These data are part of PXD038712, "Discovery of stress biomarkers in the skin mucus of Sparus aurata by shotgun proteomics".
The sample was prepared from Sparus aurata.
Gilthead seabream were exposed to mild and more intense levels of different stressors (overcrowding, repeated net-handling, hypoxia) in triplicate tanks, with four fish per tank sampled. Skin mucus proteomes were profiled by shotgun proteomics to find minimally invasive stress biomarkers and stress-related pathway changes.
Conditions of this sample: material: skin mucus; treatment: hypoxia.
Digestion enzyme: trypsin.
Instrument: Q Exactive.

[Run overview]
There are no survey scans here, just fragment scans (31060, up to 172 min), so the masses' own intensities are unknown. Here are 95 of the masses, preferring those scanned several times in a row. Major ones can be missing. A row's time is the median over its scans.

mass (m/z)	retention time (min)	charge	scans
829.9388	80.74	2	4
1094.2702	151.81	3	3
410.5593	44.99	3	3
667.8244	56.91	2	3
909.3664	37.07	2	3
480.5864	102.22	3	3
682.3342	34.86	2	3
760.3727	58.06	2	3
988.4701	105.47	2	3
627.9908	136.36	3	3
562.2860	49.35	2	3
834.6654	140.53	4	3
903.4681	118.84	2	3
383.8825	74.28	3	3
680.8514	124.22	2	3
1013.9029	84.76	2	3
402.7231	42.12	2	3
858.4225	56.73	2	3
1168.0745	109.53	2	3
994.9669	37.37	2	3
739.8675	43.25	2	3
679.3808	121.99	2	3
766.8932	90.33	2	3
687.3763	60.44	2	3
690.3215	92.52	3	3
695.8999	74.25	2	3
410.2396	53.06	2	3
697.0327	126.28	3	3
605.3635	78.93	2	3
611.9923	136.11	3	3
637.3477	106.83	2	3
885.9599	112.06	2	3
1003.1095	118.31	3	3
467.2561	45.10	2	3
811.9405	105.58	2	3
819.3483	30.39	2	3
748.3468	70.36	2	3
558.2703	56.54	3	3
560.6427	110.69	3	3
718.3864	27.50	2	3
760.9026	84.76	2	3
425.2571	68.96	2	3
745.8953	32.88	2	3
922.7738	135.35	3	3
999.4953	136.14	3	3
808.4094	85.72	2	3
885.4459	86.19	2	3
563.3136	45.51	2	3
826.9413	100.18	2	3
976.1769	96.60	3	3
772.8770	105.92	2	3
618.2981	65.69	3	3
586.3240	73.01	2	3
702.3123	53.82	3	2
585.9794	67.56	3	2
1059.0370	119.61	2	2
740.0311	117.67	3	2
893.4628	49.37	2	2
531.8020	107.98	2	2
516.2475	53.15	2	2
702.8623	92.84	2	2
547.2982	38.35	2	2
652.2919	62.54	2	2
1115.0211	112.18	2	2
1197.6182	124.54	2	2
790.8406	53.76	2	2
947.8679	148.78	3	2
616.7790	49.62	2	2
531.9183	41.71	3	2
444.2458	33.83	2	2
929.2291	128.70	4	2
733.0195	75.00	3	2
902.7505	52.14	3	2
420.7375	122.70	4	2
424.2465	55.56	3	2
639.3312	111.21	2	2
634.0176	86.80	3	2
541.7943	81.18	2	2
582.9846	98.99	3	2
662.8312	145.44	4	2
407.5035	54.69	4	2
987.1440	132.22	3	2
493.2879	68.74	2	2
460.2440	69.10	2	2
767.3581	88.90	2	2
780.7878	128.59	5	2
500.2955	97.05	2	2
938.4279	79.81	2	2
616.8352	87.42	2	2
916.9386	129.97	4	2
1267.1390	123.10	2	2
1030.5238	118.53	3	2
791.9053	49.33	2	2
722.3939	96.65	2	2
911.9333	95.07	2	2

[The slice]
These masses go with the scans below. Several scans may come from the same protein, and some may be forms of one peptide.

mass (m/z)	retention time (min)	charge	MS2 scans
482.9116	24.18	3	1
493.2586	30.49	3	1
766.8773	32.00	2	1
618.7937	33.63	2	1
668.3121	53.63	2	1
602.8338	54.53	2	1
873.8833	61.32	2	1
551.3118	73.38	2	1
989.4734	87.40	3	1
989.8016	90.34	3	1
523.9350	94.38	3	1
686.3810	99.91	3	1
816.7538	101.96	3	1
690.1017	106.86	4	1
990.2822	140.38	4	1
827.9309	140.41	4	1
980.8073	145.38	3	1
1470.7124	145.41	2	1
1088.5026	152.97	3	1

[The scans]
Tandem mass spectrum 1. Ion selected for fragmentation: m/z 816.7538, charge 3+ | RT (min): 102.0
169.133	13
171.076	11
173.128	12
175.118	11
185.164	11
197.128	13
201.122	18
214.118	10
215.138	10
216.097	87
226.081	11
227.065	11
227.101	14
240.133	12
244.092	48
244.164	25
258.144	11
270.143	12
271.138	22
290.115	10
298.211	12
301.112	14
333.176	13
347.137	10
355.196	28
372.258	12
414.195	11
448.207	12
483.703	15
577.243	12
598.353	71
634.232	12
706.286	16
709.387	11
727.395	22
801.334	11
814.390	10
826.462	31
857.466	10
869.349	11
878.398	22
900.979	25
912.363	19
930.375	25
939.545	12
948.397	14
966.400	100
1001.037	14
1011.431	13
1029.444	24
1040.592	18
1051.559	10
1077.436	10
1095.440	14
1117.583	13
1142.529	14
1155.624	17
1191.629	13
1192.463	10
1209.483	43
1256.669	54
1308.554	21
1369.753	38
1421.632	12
Labelled peaks:
mz,ion
244.164,y2 +PK
372.258,y3 +K
598.353,y5 +PE
727.395,y6 +E
826.462,y7 +V
939.545,y8 +I
1040.592,y9 +T
1155.624,y10 +D
1256.669,y11 +T
1369.753,y12 +I
857.466,y16++
900.979,y17++ +S
1001.037,y19++ +SI
1051.559,y20++ +T
216.097,b3 +SAG
347.137,b4 +M
709.387,y6-H2O
355.196,y6-H2O++
948.397,b11-H2O
240.133,GSI-H2O internal
258.144,GSI internal
290.115,GMT internal
Peptide: SAGMTSISSGSIITDTIVEPEKPK [99%]

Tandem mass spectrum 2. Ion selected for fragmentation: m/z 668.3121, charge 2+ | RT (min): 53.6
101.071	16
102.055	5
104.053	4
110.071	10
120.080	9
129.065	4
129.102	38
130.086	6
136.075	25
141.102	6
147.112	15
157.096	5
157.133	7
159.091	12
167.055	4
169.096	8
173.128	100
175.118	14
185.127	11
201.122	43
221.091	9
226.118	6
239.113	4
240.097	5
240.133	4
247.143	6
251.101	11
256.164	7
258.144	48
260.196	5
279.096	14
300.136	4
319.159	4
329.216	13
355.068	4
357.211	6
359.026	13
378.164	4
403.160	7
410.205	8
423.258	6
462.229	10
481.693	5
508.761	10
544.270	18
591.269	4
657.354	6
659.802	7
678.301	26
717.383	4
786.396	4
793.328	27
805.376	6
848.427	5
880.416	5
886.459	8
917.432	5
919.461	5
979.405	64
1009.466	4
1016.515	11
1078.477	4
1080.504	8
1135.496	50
Labelled peaks:
mz,ion
175.118,y1 +R
462.229,y4 +TGE
591.269,y5 +E
678.301,y6 +S
793.328,y7 +D
979.405,y8 +W
1078.477,y9 +V
1135.496,y10 +G
201.122,b2 +TV
258.144,b3 +G
357.211,b4 +V
481.693,y8-NH3++
240.133,b3-H2O
173.128,a2
329.216,a4
659.802,p-NH3++
129.102,VG-CO internal
157.096,VG internal
256.164,VGV internal
102.055,imm. E
159.091,imm. W
Peptide: TVGVWDSETGER [99%]
Probable second peptide in the scan: YGVPAMVQSQQK, charge 2, m/z 668.34; its peaks: y1 147.112, b2 221.091, y6 717.383, y7 848.427, y8 919.461, y9 1016.515

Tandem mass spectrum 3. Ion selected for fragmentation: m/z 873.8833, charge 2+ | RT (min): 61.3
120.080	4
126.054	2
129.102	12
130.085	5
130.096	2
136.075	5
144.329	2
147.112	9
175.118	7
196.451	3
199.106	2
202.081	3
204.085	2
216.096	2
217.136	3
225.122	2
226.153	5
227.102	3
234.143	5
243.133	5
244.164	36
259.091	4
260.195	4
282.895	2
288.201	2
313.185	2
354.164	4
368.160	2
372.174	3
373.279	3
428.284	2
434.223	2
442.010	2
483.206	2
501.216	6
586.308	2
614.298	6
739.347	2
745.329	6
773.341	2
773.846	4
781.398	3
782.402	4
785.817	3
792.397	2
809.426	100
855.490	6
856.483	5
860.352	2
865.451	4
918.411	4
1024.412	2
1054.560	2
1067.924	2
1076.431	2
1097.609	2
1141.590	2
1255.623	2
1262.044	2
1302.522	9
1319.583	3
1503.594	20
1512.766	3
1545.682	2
Labelled peaks:
mz,ion
147.112,y1 +K
244.164,y2 +P
1319.583,y10
1545.682,y12 +PE
773.341,y12++
202.081,b2 +SN
1503.594,b12
129.102,y1-H2O
130.085,y1-NH3
226.153,y2-H2O
120.080,imm. F
136.075,imm. Y
Peptide: SNPETDDYRYFDPK [90%]

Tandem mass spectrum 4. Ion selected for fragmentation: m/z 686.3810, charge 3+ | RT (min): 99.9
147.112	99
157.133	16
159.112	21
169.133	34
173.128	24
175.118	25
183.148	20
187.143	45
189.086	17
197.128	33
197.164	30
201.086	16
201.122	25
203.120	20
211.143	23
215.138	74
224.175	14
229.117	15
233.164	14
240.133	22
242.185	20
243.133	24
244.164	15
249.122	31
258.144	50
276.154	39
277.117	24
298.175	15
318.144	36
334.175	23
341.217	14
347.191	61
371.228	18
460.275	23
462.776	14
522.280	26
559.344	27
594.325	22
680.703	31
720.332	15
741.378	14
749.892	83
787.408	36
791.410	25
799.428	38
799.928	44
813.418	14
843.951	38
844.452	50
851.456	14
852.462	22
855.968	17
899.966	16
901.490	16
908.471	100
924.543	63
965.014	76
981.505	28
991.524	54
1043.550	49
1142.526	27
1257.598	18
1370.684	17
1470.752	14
Labelled peaks:
mz,ion
147.112,y1 +K
276.154,y2 +E
347.191,y3 +A
460.275,y4 +L
559.344,y5 +V
901.490,y9
787.408,y15++
843.951,y16++ +L
908.471,y17++ +E
965.014,y18++ +L
242.185,b2 +KL
371.228,b3 +E
749.892,b14++
799.428,b15++ +V
855.968,b16++ +L
258.144,y2-H2O
899.966,y17-NH3++
224.175,b2-H2O
741.378,b14-NH3++
680.703,p-NH3+++
173.128,LS-CO internal
201.086,AE internal
201.122,LS internal
215.138,LE-CO internal
229.117,LD internal
243.133,LE internal
799.928,b15++ 13C
844.452,y16++ 13C
Peptide: KLELSDNRISGGLDVLAEK [99%]

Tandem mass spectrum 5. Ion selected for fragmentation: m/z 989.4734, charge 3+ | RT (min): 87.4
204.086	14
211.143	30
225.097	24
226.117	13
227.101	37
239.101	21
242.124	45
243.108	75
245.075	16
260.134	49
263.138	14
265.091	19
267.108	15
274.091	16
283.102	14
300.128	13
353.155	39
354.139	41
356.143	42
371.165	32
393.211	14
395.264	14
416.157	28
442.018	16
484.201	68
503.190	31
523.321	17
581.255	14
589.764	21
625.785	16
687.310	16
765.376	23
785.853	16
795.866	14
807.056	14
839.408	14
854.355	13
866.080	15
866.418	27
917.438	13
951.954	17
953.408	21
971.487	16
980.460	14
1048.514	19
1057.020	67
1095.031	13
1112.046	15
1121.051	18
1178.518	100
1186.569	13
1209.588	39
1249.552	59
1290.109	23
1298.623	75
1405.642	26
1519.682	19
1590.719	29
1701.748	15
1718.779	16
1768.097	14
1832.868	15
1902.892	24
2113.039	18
Labelled peaks:
mz,ion
416.157,y3 +HEM
503.190,y4 +S
687.310,y6 +AL
953.408,y8 +HE
1178.518,y10 +PQ
589.764,y10++
1249.552,y11 +A
1405.642,y13 +GV
1519.682,y14 +N
1590.719,y15 +A
795.866,y15++
1718.779,y16 +Q
1902.892,y18 +AL
951.954,y18++
2113.039,y20 +PI
1057.020,y20++
1121.051,y21++ +Q
1298.623,y24++ +PEE
243.108,b3 +ANG
371.165,b4 +Q
854.355,b8
581.255,y10-NH3++
1701.748,y16-NH3
1048.514,y20-NH3++
1112.046,y21-H2O++
1290.109,y24-NH3++
225.097,b3-H2O
353.155,b4-H2O
354.139,b4-NH3
211.143,PI internal
226.117,QP internal
227.101,PE internal
267.108,HE internal
300.128,NGQ internal
356.143,PEE internal
395.264,PIAL internal
484.201,QPEE internal
523.321,PIALQ internal
Peptide: ANGQPEEQPIALQANGVAPQHEALSHEM [99%]

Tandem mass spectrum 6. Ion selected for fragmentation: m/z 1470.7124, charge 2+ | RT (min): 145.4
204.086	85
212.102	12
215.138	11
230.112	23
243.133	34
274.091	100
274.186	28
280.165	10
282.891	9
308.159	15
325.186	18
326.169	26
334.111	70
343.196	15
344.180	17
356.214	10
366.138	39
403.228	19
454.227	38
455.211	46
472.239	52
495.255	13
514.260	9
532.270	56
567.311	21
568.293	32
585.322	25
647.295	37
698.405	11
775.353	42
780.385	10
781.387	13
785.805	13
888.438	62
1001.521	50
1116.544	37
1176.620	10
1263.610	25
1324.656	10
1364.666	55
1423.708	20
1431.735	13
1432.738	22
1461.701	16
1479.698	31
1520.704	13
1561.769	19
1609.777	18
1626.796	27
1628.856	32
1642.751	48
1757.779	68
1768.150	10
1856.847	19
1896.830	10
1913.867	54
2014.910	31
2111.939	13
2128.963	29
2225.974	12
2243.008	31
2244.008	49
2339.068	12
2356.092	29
Labelled peaks:
mz,ion
274.186,y2 +VR
403.228,y3 +E
532.270,y4 +E
647.295,y5 +D
775.353,y6 +Q
888.438,y7 +L
1001.521,y8 +I
1116.544,y9 +D
1263.610,y10 +F
1364.666,y11 +T
1479.698,y12 +D
1642.751,y13 +Y
1757.779,y14 +D
1856.847,y15 +V
1913.867,y16 +G
2014.910,y17 +T
2128.963,y18 +N
2243.008,y19 +N
2356.092,y20 +L
230.112,b2 +QT
343.196,b3 +L
472.239,b4 +E
585.322,b5 +I
698.405,b6 +L
514.260,y4-H2O
1896.830,y16-NH3
2111.939,y18-NH3
2225.974,y19-NH3
2339.068,y20-NH3
212.102,b2-H2O
325.186,b3-H2O
326.169,b3-NH3
454.227,b4-H2O
455.211,b4-NH3
567.311,b5-H2O
568.293,b5-NH3
215.138,TL internal
243.133,LE internal
344.180,TLE internal
356.214,LEI internal
2244.008,y19 13C
Peptide: QTLEILNNTGVDYDTFDILQDEEVR [99%]

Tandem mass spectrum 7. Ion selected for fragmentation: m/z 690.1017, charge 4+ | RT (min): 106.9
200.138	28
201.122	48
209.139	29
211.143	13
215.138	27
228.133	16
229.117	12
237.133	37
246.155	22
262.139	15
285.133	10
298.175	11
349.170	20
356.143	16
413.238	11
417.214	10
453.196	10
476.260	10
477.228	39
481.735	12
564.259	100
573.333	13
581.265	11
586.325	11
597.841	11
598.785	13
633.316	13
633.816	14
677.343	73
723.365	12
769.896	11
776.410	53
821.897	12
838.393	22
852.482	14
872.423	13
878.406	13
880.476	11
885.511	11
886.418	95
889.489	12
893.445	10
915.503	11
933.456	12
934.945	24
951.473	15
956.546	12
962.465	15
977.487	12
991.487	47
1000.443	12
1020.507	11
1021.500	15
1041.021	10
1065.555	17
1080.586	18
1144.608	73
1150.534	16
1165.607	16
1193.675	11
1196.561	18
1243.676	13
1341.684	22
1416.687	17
Labelled peaks:
mz,ion
262.139,y2 +DK
349.170,y3 +S
477.228,y5 +GA
564.259,y6 +S
677.343,y7 +L
776.410,y8 +V
889.489,y9 +I
1341.684,y13
211.143,b2 +LP
476.260,b5 +GHA
417.214,b9++
962.465,b10 +E
481.735,b10++
1416.687,b14
821.897,b16++ +PE
886.418,b17++ +E
934.945,b18++ +P
991.487,b19++ +I
1041.021,b20++ +V
201.122,LS internal
229.117,EV internal
285.133,FH internal
356.143,PEE internal
453.196,PEEP internal
Peptide: LPGHAGSVNEVAFHPEEPIVLSGASDK [99%]

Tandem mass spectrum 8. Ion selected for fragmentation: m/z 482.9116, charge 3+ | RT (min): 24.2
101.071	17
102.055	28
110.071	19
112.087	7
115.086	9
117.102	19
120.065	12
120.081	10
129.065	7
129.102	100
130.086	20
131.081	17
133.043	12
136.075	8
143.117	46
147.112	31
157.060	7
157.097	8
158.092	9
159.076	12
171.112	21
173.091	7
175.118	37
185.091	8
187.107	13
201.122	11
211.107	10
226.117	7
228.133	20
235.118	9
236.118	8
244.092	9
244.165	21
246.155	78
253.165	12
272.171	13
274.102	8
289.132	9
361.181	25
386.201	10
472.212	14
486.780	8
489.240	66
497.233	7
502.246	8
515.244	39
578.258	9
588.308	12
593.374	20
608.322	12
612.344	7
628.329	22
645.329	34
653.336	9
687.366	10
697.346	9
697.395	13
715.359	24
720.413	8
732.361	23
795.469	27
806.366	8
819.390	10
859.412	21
Labelled peaks:
mz,ion
175.118,y1 +R
246.155,y2 +A
361.181,y3 +D
489.240,y4 +Q
588.308,y5 +V
645.329,y6 +G
732.361,y7 +S
819.390,y8 +S
386.201,b4
515.244,b5 +E
628.329,b6 +L
715.359,b7 +S
859.412,b9 +SG
158.092,y1-NH3
472.212,y4-NH3
236.118,y4-H2O++
185.091,b4-NH3++
497.233,b5-H2O
697.346,b7-H2O
687.366,a7
101.071,imm. Q
102.055,imm. E
112.087,imm. R-NH3
Peptide: KGEAELSSGVQDAR [99%]

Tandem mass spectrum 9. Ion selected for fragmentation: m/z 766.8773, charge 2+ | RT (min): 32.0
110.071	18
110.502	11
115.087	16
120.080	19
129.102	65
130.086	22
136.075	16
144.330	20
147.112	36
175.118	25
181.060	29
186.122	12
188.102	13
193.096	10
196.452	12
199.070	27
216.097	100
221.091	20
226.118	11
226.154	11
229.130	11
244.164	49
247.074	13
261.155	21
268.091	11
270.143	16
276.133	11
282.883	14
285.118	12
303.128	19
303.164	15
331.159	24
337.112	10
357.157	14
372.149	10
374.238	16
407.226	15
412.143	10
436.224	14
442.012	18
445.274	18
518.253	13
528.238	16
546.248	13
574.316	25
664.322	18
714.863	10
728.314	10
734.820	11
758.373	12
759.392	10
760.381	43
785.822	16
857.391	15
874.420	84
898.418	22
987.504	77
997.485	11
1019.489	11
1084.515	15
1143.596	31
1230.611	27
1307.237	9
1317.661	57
Labelled peaks:
mz,ion
147.112,y1 +K
374.238,y3 +QV
445.274,y4 +A
574.316,y5 +E
760.381,y7 +GE
874.420,y8 +N
987.504,y9 +I
1143.596,y11 +GV
1317.661,y13 +SS
216.097,b2 +SQ
303.128,b3 +S
546.248,b6 +SGV
129.102,y1-H2O
130.086,y1-NH3
857.391,y8-NH3
199.070,b2-NH3
285.118,b3-H2O
372.149,b4-H2O
528.238,b6-H2O
188.102,a2
518.253,a6
331.159,SSGV internal
Peptide: SQSSGVINGEEAQVK [90%]

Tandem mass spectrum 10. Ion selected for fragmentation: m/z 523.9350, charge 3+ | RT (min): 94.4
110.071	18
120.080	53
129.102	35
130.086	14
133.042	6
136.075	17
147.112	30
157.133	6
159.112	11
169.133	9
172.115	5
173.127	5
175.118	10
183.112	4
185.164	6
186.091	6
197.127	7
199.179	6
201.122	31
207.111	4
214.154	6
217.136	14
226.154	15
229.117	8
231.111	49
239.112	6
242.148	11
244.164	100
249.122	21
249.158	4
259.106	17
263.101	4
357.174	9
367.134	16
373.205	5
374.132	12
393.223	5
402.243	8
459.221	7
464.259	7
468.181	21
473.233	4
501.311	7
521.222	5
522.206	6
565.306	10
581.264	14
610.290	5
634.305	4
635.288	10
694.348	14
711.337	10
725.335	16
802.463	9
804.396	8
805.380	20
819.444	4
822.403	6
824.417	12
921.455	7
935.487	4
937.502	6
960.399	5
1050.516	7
Labelled peaks:
mz,ion
147.112,y1 +K
244.164,y2 +P
473.233,y4 +ND
610.290,y5 +H
711.337,y6 +T
824.417,y7 +L
937.502,y8 +L
129.102,y1-H2O
130.086,y1-NH3
226.154,y2-H2O
259.106,b2-H2O
374.132,b3-H2O
249.122,a2
357.174,DIQ internal
367.134,HND internal
468.181,THND internal
110.071,imm. H
120.080,imm. F
Peptide: EFDIQLLTHNDPK [99%]

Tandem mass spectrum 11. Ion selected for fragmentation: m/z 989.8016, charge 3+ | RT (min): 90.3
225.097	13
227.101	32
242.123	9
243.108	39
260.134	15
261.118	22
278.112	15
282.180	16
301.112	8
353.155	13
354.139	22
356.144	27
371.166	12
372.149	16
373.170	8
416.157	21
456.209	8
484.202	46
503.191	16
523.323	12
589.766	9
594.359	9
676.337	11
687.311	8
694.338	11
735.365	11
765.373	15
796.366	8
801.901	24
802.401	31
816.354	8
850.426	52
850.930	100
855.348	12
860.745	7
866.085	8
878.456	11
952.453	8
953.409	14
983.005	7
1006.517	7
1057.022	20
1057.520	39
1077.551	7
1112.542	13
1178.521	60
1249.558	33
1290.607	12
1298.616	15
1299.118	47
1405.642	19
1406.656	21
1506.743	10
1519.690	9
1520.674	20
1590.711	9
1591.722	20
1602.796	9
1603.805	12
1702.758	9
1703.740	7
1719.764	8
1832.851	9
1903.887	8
Against scan 5, the neutral mass is about 0.98 Da heavier. Recurring here: scan 5's y3, y4, y6, y8, y10, y10++, y11 and y13. Moved by the same mass, divided by the ion's charge: that scan's y14 to 1520.674, y15 to 1591.722, y15++ to 796.366, y16 to 1719.764, y18 to 1903.887.
Labelled peaks:
mz,ion
416.157,y3 +HEM
503.191,y4 +S
687.311,y6 +AL
816.354,y7 +E
953.409,y8 +H
1178.521,y10 +PQ
589.766,y10++
1249.558,y11 +A
1405.642,y13 +GV
1520.674,y14 +N[Deamidated]
1591.722,y15 +A
796.366,y15++
1719.764,y16 +Q
1832.851,y17 +L
1903.887,y18 +A
952.453,y18++
1057.520,y20++ +PI
1299.118,y24++
243.108,b3 +ANG
371.166,b4 +Q
1702.758,y16-NH3
1112.542,y21-H2O++
1290.607,y24-NH3++
225.097,b3-H2O
353.155,b4-H2O
354.139,b4-NH3
227.101,PE internal
282.180,PIA internal
356.144,PEE internal
372.149,QAN[Deamidated]G internal
484.202,QPEE internal
523.323,PIALQ internal
594.359,PIALQA internal
676.337,PQHEAL internal
694.338,PEEQPI internal
1406.656,y13 13C
Peptide: ANGQPEEQPIALQAN[Deamidated]GVAPQHEALSHEM [98%]

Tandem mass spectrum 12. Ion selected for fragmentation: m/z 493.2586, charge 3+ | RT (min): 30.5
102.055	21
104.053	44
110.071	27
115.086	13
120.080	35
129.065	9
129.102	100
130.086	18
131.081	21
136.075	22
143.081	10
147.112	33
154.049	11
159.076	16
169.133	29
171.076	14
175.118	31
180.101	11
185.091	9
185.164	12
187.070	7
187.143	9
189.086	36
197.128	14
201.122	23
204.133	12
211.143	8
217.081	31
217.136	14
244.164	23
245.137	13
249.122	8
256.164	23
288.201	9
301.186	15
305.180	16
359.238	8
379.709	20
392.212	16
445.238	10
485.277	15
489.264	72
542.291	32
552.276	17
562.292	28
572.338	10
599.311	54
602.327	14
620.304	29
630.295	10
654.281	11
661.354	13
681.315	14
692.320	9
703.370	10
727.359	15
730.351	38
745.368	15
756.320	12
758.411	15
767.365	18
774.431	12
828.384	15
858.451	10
Labelled peaks:
mz,ion
147.112,y1 +K
204.133,y2 +G
305.180,y3 +T
392.212,y4 +S
489.264,y5 +P
245.137,y5++
620.304,y6 +M
745.368,b7
858.451,b8 +I
129.102,y1-H2O
130.086,y1-NH3
727.359,b7-H2O
102.055,imm. E
104.053,imm. M
Peptide: LKSEGETIMPSTGK [99%]

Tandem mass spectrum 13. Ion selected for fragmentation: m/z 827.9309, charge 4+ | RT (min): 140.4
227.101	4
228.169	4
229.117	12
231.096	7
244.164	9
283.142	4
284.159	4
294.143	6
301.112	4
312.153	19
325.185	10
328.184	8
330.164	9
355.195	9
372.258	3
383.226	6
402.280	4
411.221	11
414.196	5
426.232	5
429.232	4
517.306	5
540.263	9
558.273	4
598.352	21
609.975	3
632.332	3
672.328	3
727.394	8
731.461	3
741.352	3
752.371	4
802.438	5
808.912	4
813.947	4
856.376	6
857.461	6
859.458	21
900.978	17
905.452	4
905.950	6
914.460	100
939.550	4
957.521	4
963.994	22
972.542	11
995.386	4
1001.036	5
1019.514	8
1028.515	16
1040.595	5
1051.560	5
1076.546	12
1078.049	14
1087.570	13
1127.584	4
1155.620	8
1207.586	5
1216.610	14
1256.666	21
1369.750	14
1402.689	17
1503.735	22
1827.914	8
Compared with scan 1, the neutral mass is about 860.45 Da heavier. Shared peaks include that scan's y9, y10, y11, y12, y16++, y17++, y19++ and y20++. Moved by the same mass: scan 1's b3 to 1076.546 (b12 here), b4 to 1207.586 (b13 here).
Labelled peaks:
mz,ion
244.164,y2 +PK
372.258,y3 +K
598.352,y5 +PE
727.394,y6 +E
939.550,y8 +IV
1040.595,y9 +T
1155.620,y10 +D
1256.666,y11 +T
1369.750,y12 +I
813.947,y15++ +GSI
857.461,y16++ +S
900.978,y17++ +S
957.521,y18++ +I
1001.036,y19++ +S
1051.560,y20++ +T
228.169,b2 +KV
1076.546,b12
1207.586,b13 +M
355.195,y6-H2O++
Peptide: KVPAFGGFGSAGMTSISSGSIITDTIVEPEKPK [99%]
Probable second peptide in the scan: ETVVEVPNITWEDIGGLDDVKR, charge 3, m/z 828.76; its peaks: b2 231.096, b3 330.164, y3 402.280, b4 429.232, y4 517.306, b5 558.273, y5 632.332, y7 802.438, y8 859.458, y9 972.542, y10 1087.570, y11 1216.610, y12 1402.689, y13 1503.735, y16 1827.914

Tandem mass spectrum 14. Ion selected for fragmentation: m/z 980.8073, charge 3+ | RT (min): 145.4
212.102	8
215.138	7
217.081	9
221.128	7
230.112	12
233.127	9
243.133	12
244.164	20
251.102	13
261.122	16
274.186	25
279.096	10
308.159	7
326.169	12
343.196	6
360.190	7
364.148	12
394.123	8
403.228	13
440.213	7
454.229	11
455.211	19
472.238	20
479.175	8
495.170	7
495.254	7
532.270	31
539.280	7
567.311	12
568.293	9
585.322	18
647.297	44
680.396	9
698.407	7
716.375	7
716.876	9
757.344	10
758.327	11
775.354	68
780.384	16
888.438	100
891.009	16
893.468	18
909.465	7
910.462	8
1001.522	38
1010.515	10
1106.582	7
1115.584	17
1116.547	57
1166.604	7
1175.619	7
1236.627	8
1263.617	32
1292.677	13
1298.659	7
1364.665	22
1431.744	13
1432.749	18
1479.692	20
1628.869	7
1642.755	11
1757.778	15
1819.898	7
Same neutral mass as scan 6, at another charge and at about the same time. Shared peaks include that scan's y7, y8, y9, y10, y11, y12, y13 and y14.
Labelled peaks:
mz,ion
274.186,y2 +VR
403.228,y3 +E
532.270,y4 +E
647.297,y5 +D
775.354,y6 +Q
888.438,y7 +L
1001.522,y8 +I
1116.547,y9 +D
1263.617,y10 +F
1364.665,y11 +T
1479.692,y12 +D
1642.755,y13 +Y
1757.778,y14 +D
230.112,b2 +QT
343.196,b3 +L
472.238,b4 +E
585.322,b5 +I
698.407,b6 +L
1298.659,b12
757.344,y6-H2O
758.327,y6-NH3
212.102,b2-H2O
326.169,b3-NH3
454.229,b4-H2O
455.211,b4-NH3
567.311,b5-H2O
568.293,b5-NH3
680.396,b6-H2O
909.465,b8-NH3
1010.515,b9-NH3
1166.604,b11-NH3
215.138,TL internal
217.081,DT internal
243.133,LE internal
251.102,DY-CO internal
279.096,DY internal
364.148,DTF internal
394.123,DYD internal
479.175,DTFD internal
495.170,DYDT internal
Peptide: QTLEILNNTGVDYDTFDILQDEEVR [99%]

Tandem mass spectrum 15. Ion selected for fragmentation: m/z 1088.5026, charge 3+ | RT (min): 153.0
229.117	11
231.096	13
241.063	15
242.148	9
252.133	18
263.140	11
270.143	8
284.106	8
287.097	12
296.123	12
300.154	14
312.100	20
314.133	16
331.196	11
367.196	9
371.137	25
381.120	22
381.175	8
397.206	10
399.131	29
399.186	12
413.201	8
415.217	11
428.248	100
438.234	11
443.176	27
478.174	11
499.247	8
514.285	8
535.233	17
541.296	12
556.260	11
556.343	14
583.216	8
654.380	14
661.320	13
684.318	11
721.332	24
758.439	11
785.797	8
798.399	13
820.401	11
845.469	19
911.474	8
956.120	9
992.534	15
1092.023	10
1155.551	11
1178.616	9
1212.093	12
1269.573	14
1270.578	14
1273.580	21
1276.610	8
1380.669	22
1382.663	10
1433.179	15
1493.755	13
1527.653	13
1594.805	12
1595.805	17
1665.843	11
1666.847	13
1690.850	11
Labelled peaks:
mz,ion
331.196,y3 +PSK
428.248,y4 +P
556.343,y5 +K
758.439,y7 +TT
845.469,y8 +S
992.534,y9 +F
1178.616,y10 +W
1380.669,y12 +SD
1493.755,y13 +L
1594.805,y14 +T
1665.843,y15 +A
1155.551,y20++
1212.093,y21++ +L
1276.610,y22++ +E
1433.179,y25++ +PSE
241.063,b2 +C[Pyro-carbamidomethyl]P
312.100,b3 +A
399.131,b4 +S
583.216,b6 +PS
381.120,b4-H2O
478.174,b5-H2O
284.106,a3
371.137,a4
242.148,LQ internal
296.123,PSE-H2O internal
314.133,PSE internal
443.176,PSEE internal
556.260,PSEEL internal
684.318,PSEELQ internal
1595.805,y14 13C
1666.847,y15 13C
Peptide: C[Pyro-carbamidomethyl]PASPSEELQDC[Carbamidomethyl]IQATLSDWFSTTKPPSK [75%]

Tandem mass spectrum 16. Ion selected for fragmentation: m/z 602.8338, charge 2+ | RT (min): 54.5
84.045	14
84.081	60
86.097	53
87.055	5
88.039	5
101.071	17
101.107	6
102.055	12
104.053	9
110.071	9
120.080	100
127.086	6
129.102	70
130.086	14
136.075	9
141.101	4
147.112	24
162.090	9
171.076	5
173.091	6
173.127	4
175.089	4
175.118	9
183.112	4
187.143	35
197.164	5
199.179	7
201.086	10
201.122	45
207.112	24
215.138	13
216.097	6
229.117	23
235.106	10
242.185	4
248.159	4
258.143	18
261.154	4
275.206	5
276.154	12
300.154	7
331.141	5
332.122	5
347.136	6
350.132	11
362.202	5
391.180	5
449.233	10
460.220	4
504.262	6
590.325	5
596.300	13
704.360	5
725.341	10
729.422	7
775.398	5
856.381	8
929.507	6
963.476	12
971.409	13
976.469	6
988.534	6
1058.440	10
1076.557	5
Labelled peaks:
mz,ion
147.112,y1 +K
276.154,y2 +E
391.180,y3 +D
504.262,y4 +L
963.476,y8
1076.557,y9 +L
242.185,b2 +KL
929.507,b8
129.102,y1-H2O
130.086,y1-NH3
258.143,y2-H2O
101.107,a1
347.136,SQM internal
460.220,LSQM internal
84.045,imm. E-H2O
84.081,imm. K-NH3
86.097,imm. L/I
88.039,imm. D
101.071,imm. Q
102.055,imm. E
104.053,imm. M
Peptide: KLSQMILDEK [99%]
Probable second peptide in the scan: FSDMEFSNTK, charge 2, m/z 603.26; its peaks: b2 235.106, y2 248.159, b3 350.132, y3 362.202, y4 449.233, y5 596.300, y6 725.341, y7 856.381, y8 971.409, y9 1058.440

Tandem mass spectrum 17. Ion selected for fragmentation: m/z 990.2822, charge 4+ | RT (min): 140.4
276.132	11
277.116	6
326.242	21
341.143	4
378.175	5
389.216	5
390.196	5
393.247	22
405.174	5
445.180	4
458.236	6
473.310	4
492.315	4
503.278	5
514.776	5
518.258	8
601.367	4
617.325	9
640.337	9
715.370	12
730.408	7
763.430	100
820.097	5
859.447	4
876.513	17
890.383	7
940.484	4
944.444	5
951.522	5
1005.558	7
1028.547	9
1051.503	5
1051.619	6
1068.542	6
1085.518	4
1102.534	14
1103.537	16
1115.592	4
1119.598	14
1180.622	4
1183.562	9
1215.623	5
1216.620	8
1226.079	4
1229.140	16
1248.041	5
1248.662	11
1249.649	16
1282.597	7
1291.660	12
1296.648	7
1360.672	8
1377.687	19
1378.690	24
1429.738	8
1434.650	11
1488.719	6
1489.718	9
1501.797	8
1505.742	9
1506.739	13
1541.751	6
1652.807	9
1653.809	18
Labelled peaks:
mz,ion
1429.738,y13
715.370,y13++
1180.622,y22++
1229.140,y23++ +P
277.116,b2 +FE
390.196,b3 +L
503.278,b4 +I
951.522,b8
1291.660,b11 +PDQ
1501.797,b13 +PL
Peptide: FELITHPLPDQPLPPQSTLPHGLPPTSLSLETEVEK [60%]

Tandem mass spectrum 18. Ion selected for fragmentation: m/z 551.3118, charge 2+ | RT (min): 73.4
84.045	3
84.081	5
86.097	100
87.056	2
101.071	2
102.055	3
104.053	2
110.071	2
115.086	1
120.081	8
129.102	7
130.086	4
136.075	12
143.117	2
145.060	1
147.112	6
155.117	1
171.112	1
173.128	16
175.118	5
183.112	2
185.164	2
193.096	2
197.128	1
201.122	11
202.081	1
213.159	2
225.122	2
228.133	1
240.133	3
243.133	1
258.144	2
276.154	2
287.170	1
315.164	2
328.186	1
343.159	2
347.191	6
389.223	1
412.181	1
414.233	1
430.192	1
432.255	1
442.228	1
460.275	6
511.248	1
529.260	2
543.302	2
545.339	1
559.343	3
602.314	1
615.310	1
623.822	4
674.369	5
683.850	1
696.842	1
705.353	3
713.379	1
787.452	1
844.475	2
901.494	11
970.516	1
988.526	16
Compared with scan 4, the neutral mass is about 955.51 Da lighter. Shared peaks include scan 4's y1, y2, y3, y4, y5 and y9.
Labelled peaks:
mz,ion
147.112,y1 +K
276.154,y2 +E
347.191,y3 +A
460.275,y4 +L
559.343,y5 +V
674.369,y6 +D
787.452,y7 +L
844.475,y8 +G
901.494,y9 +G
988.526,y10 +S
201.122,b2 +IS
258.144,b3 +G
315.164,b4 +G
129.102,y1-H2O
130.086,y1-NH3
970.516,y10-H2O
183.112,b2-H2O
240.133,b3-H2O
173.128,a2
287.170,a4
143.117,GL-CO internal
145.060,SG internal
171.112,GL internal
185.164,VL-CO internal
202.081,SGG internal
213.159,VL internal
228.133,GGL internal
328.186,LDV internal
343.159,GGLD internal
84.045,imm. E-H2O
84.081,imm. K-NH3
86.097,imm. L/I
102.055,imm. E
Peptide: ISGGLDVLAEK [99%]

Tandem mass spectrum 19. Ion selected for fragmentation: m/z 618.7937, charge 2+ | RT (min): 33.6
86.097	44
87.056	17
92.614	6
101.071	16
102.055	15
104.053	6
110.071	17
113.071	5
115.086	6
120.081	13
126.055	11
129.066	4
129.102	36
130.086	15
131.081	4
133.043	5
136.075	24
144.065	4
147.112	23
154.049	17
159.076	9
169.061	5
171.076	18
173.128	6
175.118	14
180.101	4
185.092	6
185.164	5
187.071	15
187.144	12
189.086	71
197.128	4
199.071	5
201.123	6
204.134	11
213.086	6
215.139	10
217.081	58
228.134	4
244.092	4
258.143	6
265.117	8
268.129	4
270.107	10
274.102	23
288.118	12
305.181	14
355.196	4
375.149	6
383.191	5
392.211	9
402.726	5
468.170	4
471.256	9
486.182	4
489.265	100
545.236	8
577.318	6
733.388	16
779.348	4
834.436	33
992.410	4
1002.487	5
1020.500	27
Relative to scan 12, the neutral mass is about 241.18 Da lighter. Shared peaks include that scan's y1, y2, y3, y4 and y5.
Labelled peaks:
mz,ion
147.112,y1 +K
204.134,y2 +G
305.181,y3 +T
392.211,y4 +S
489.265,y5 +P
733.388,y7 +IM
834.436,y8 +T
1020.500,y10 +GE
217.081,b2 +SE
274.102,b3 +G
129.102,y1-H2O
130.086,y1-NH3
471.256,y5-H2O
1002.487,y10-H2O
199.071,b2-H2O
486.182,b5-H2O
189.086,a2
131.081,TG-CO internal
159.076,TG internal
169.061,EG-H2O internal
185.092,PS internal
187.071,EG internal
187.144,TI-CO internal
197.128,TI-H2O internal
215.139,TI internal
270.107,GET-H2O internal
288.118,GET internal
86.097,imm. L/I
102.055,imm. E
104.053,imm. M
Peptide: SEGETIMPSTGK [99%]

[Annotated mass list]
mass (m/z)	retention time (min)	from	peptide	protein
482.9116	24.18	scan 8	KGEAELSSGVQDAR	arl9
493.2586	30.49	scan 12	LKSEGETIMPSTGK	ARCN1
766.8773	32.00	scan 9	SQSSGVINGEEAQVK	cgnb
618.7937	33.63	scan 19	SEGETIMPSTGK	ARCN1
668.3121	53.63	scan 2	TVGVWDSETGER	SNRNP40
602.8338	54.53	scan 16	KLSQMILDEK	a variant or close relative of PSMD11
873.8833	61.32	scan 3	SNPETDDYRYFDPK	SCFD1
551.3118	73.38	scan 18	ISGGLDVLAEK	ANP32B
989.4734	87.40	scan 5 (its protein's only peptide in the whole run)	ANGQPEEQPIALQANGVAPQHEALSHEM	SEPTIN9 (rests on one peptide)
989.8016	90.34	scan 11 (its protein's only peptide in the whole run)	ANGQPEEQPIALQAN[Deamidated]GVAPQHEALSHEM	SEPTIN9 (rests on one peptide)
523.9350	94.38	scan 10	EFDIQLLTHNDPK	gclm
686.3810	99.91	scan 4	KLELSDNRISGGLDVLAEK	ANP32B
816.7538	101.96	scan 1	SAGMTSISSGSIITDTIVEPEKPK	ARCN1
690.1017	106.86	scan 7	LPGHAGSVNEVAFHPEEPIVLSGASDK	SNRNP40
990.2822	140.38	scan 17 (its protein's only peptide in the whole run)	FELITHPLPDQPLPPQSTLPHGLPPTSLSLETEVEK (uncertain)	SKIC2, if the peptide is right (rests on one peptide)
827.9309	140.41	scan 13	KVPAFGGFGSAGMTSISSGSIITDTIVEPEKPK	ARCN1
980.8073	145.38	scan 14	QTLEILNNTGVDYDTFDILQDEEVR	GLRX3
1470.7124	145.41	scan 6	QTLEILNNTGVDYDTFDILQDEEVR	GLRX3
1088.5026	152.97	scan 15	C[Pyro-carbamidomethyl]PASPSEELQDC[Carbamidomethyl]IQATLSDWFSTTKPPSK (uncertain)	gclm, if the peptide is right

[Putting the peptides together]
- Scans 1, 12, 13 and 19: 4 peptides of Coatomer subunit delta (ARCN1, A0A671UKN7). These scans cover residues 191-223 and 254-267 of its 522 residues.
- Scans 2 and 7: 2 peptides of U5 small nuclear ribonucleoprotein 40 kDa protein (SNRNP40, A0A671UBZ8). These scans cover residues 122-133 and 313-339 of its 347 residues.
- Scans 4 and 18: 2 peptides of Acidic leucine-rich nuclear phosphoprotein 32 family member (ANP32B, A0A671WNV3). These scans cover residues 69-87 of its 265 residues.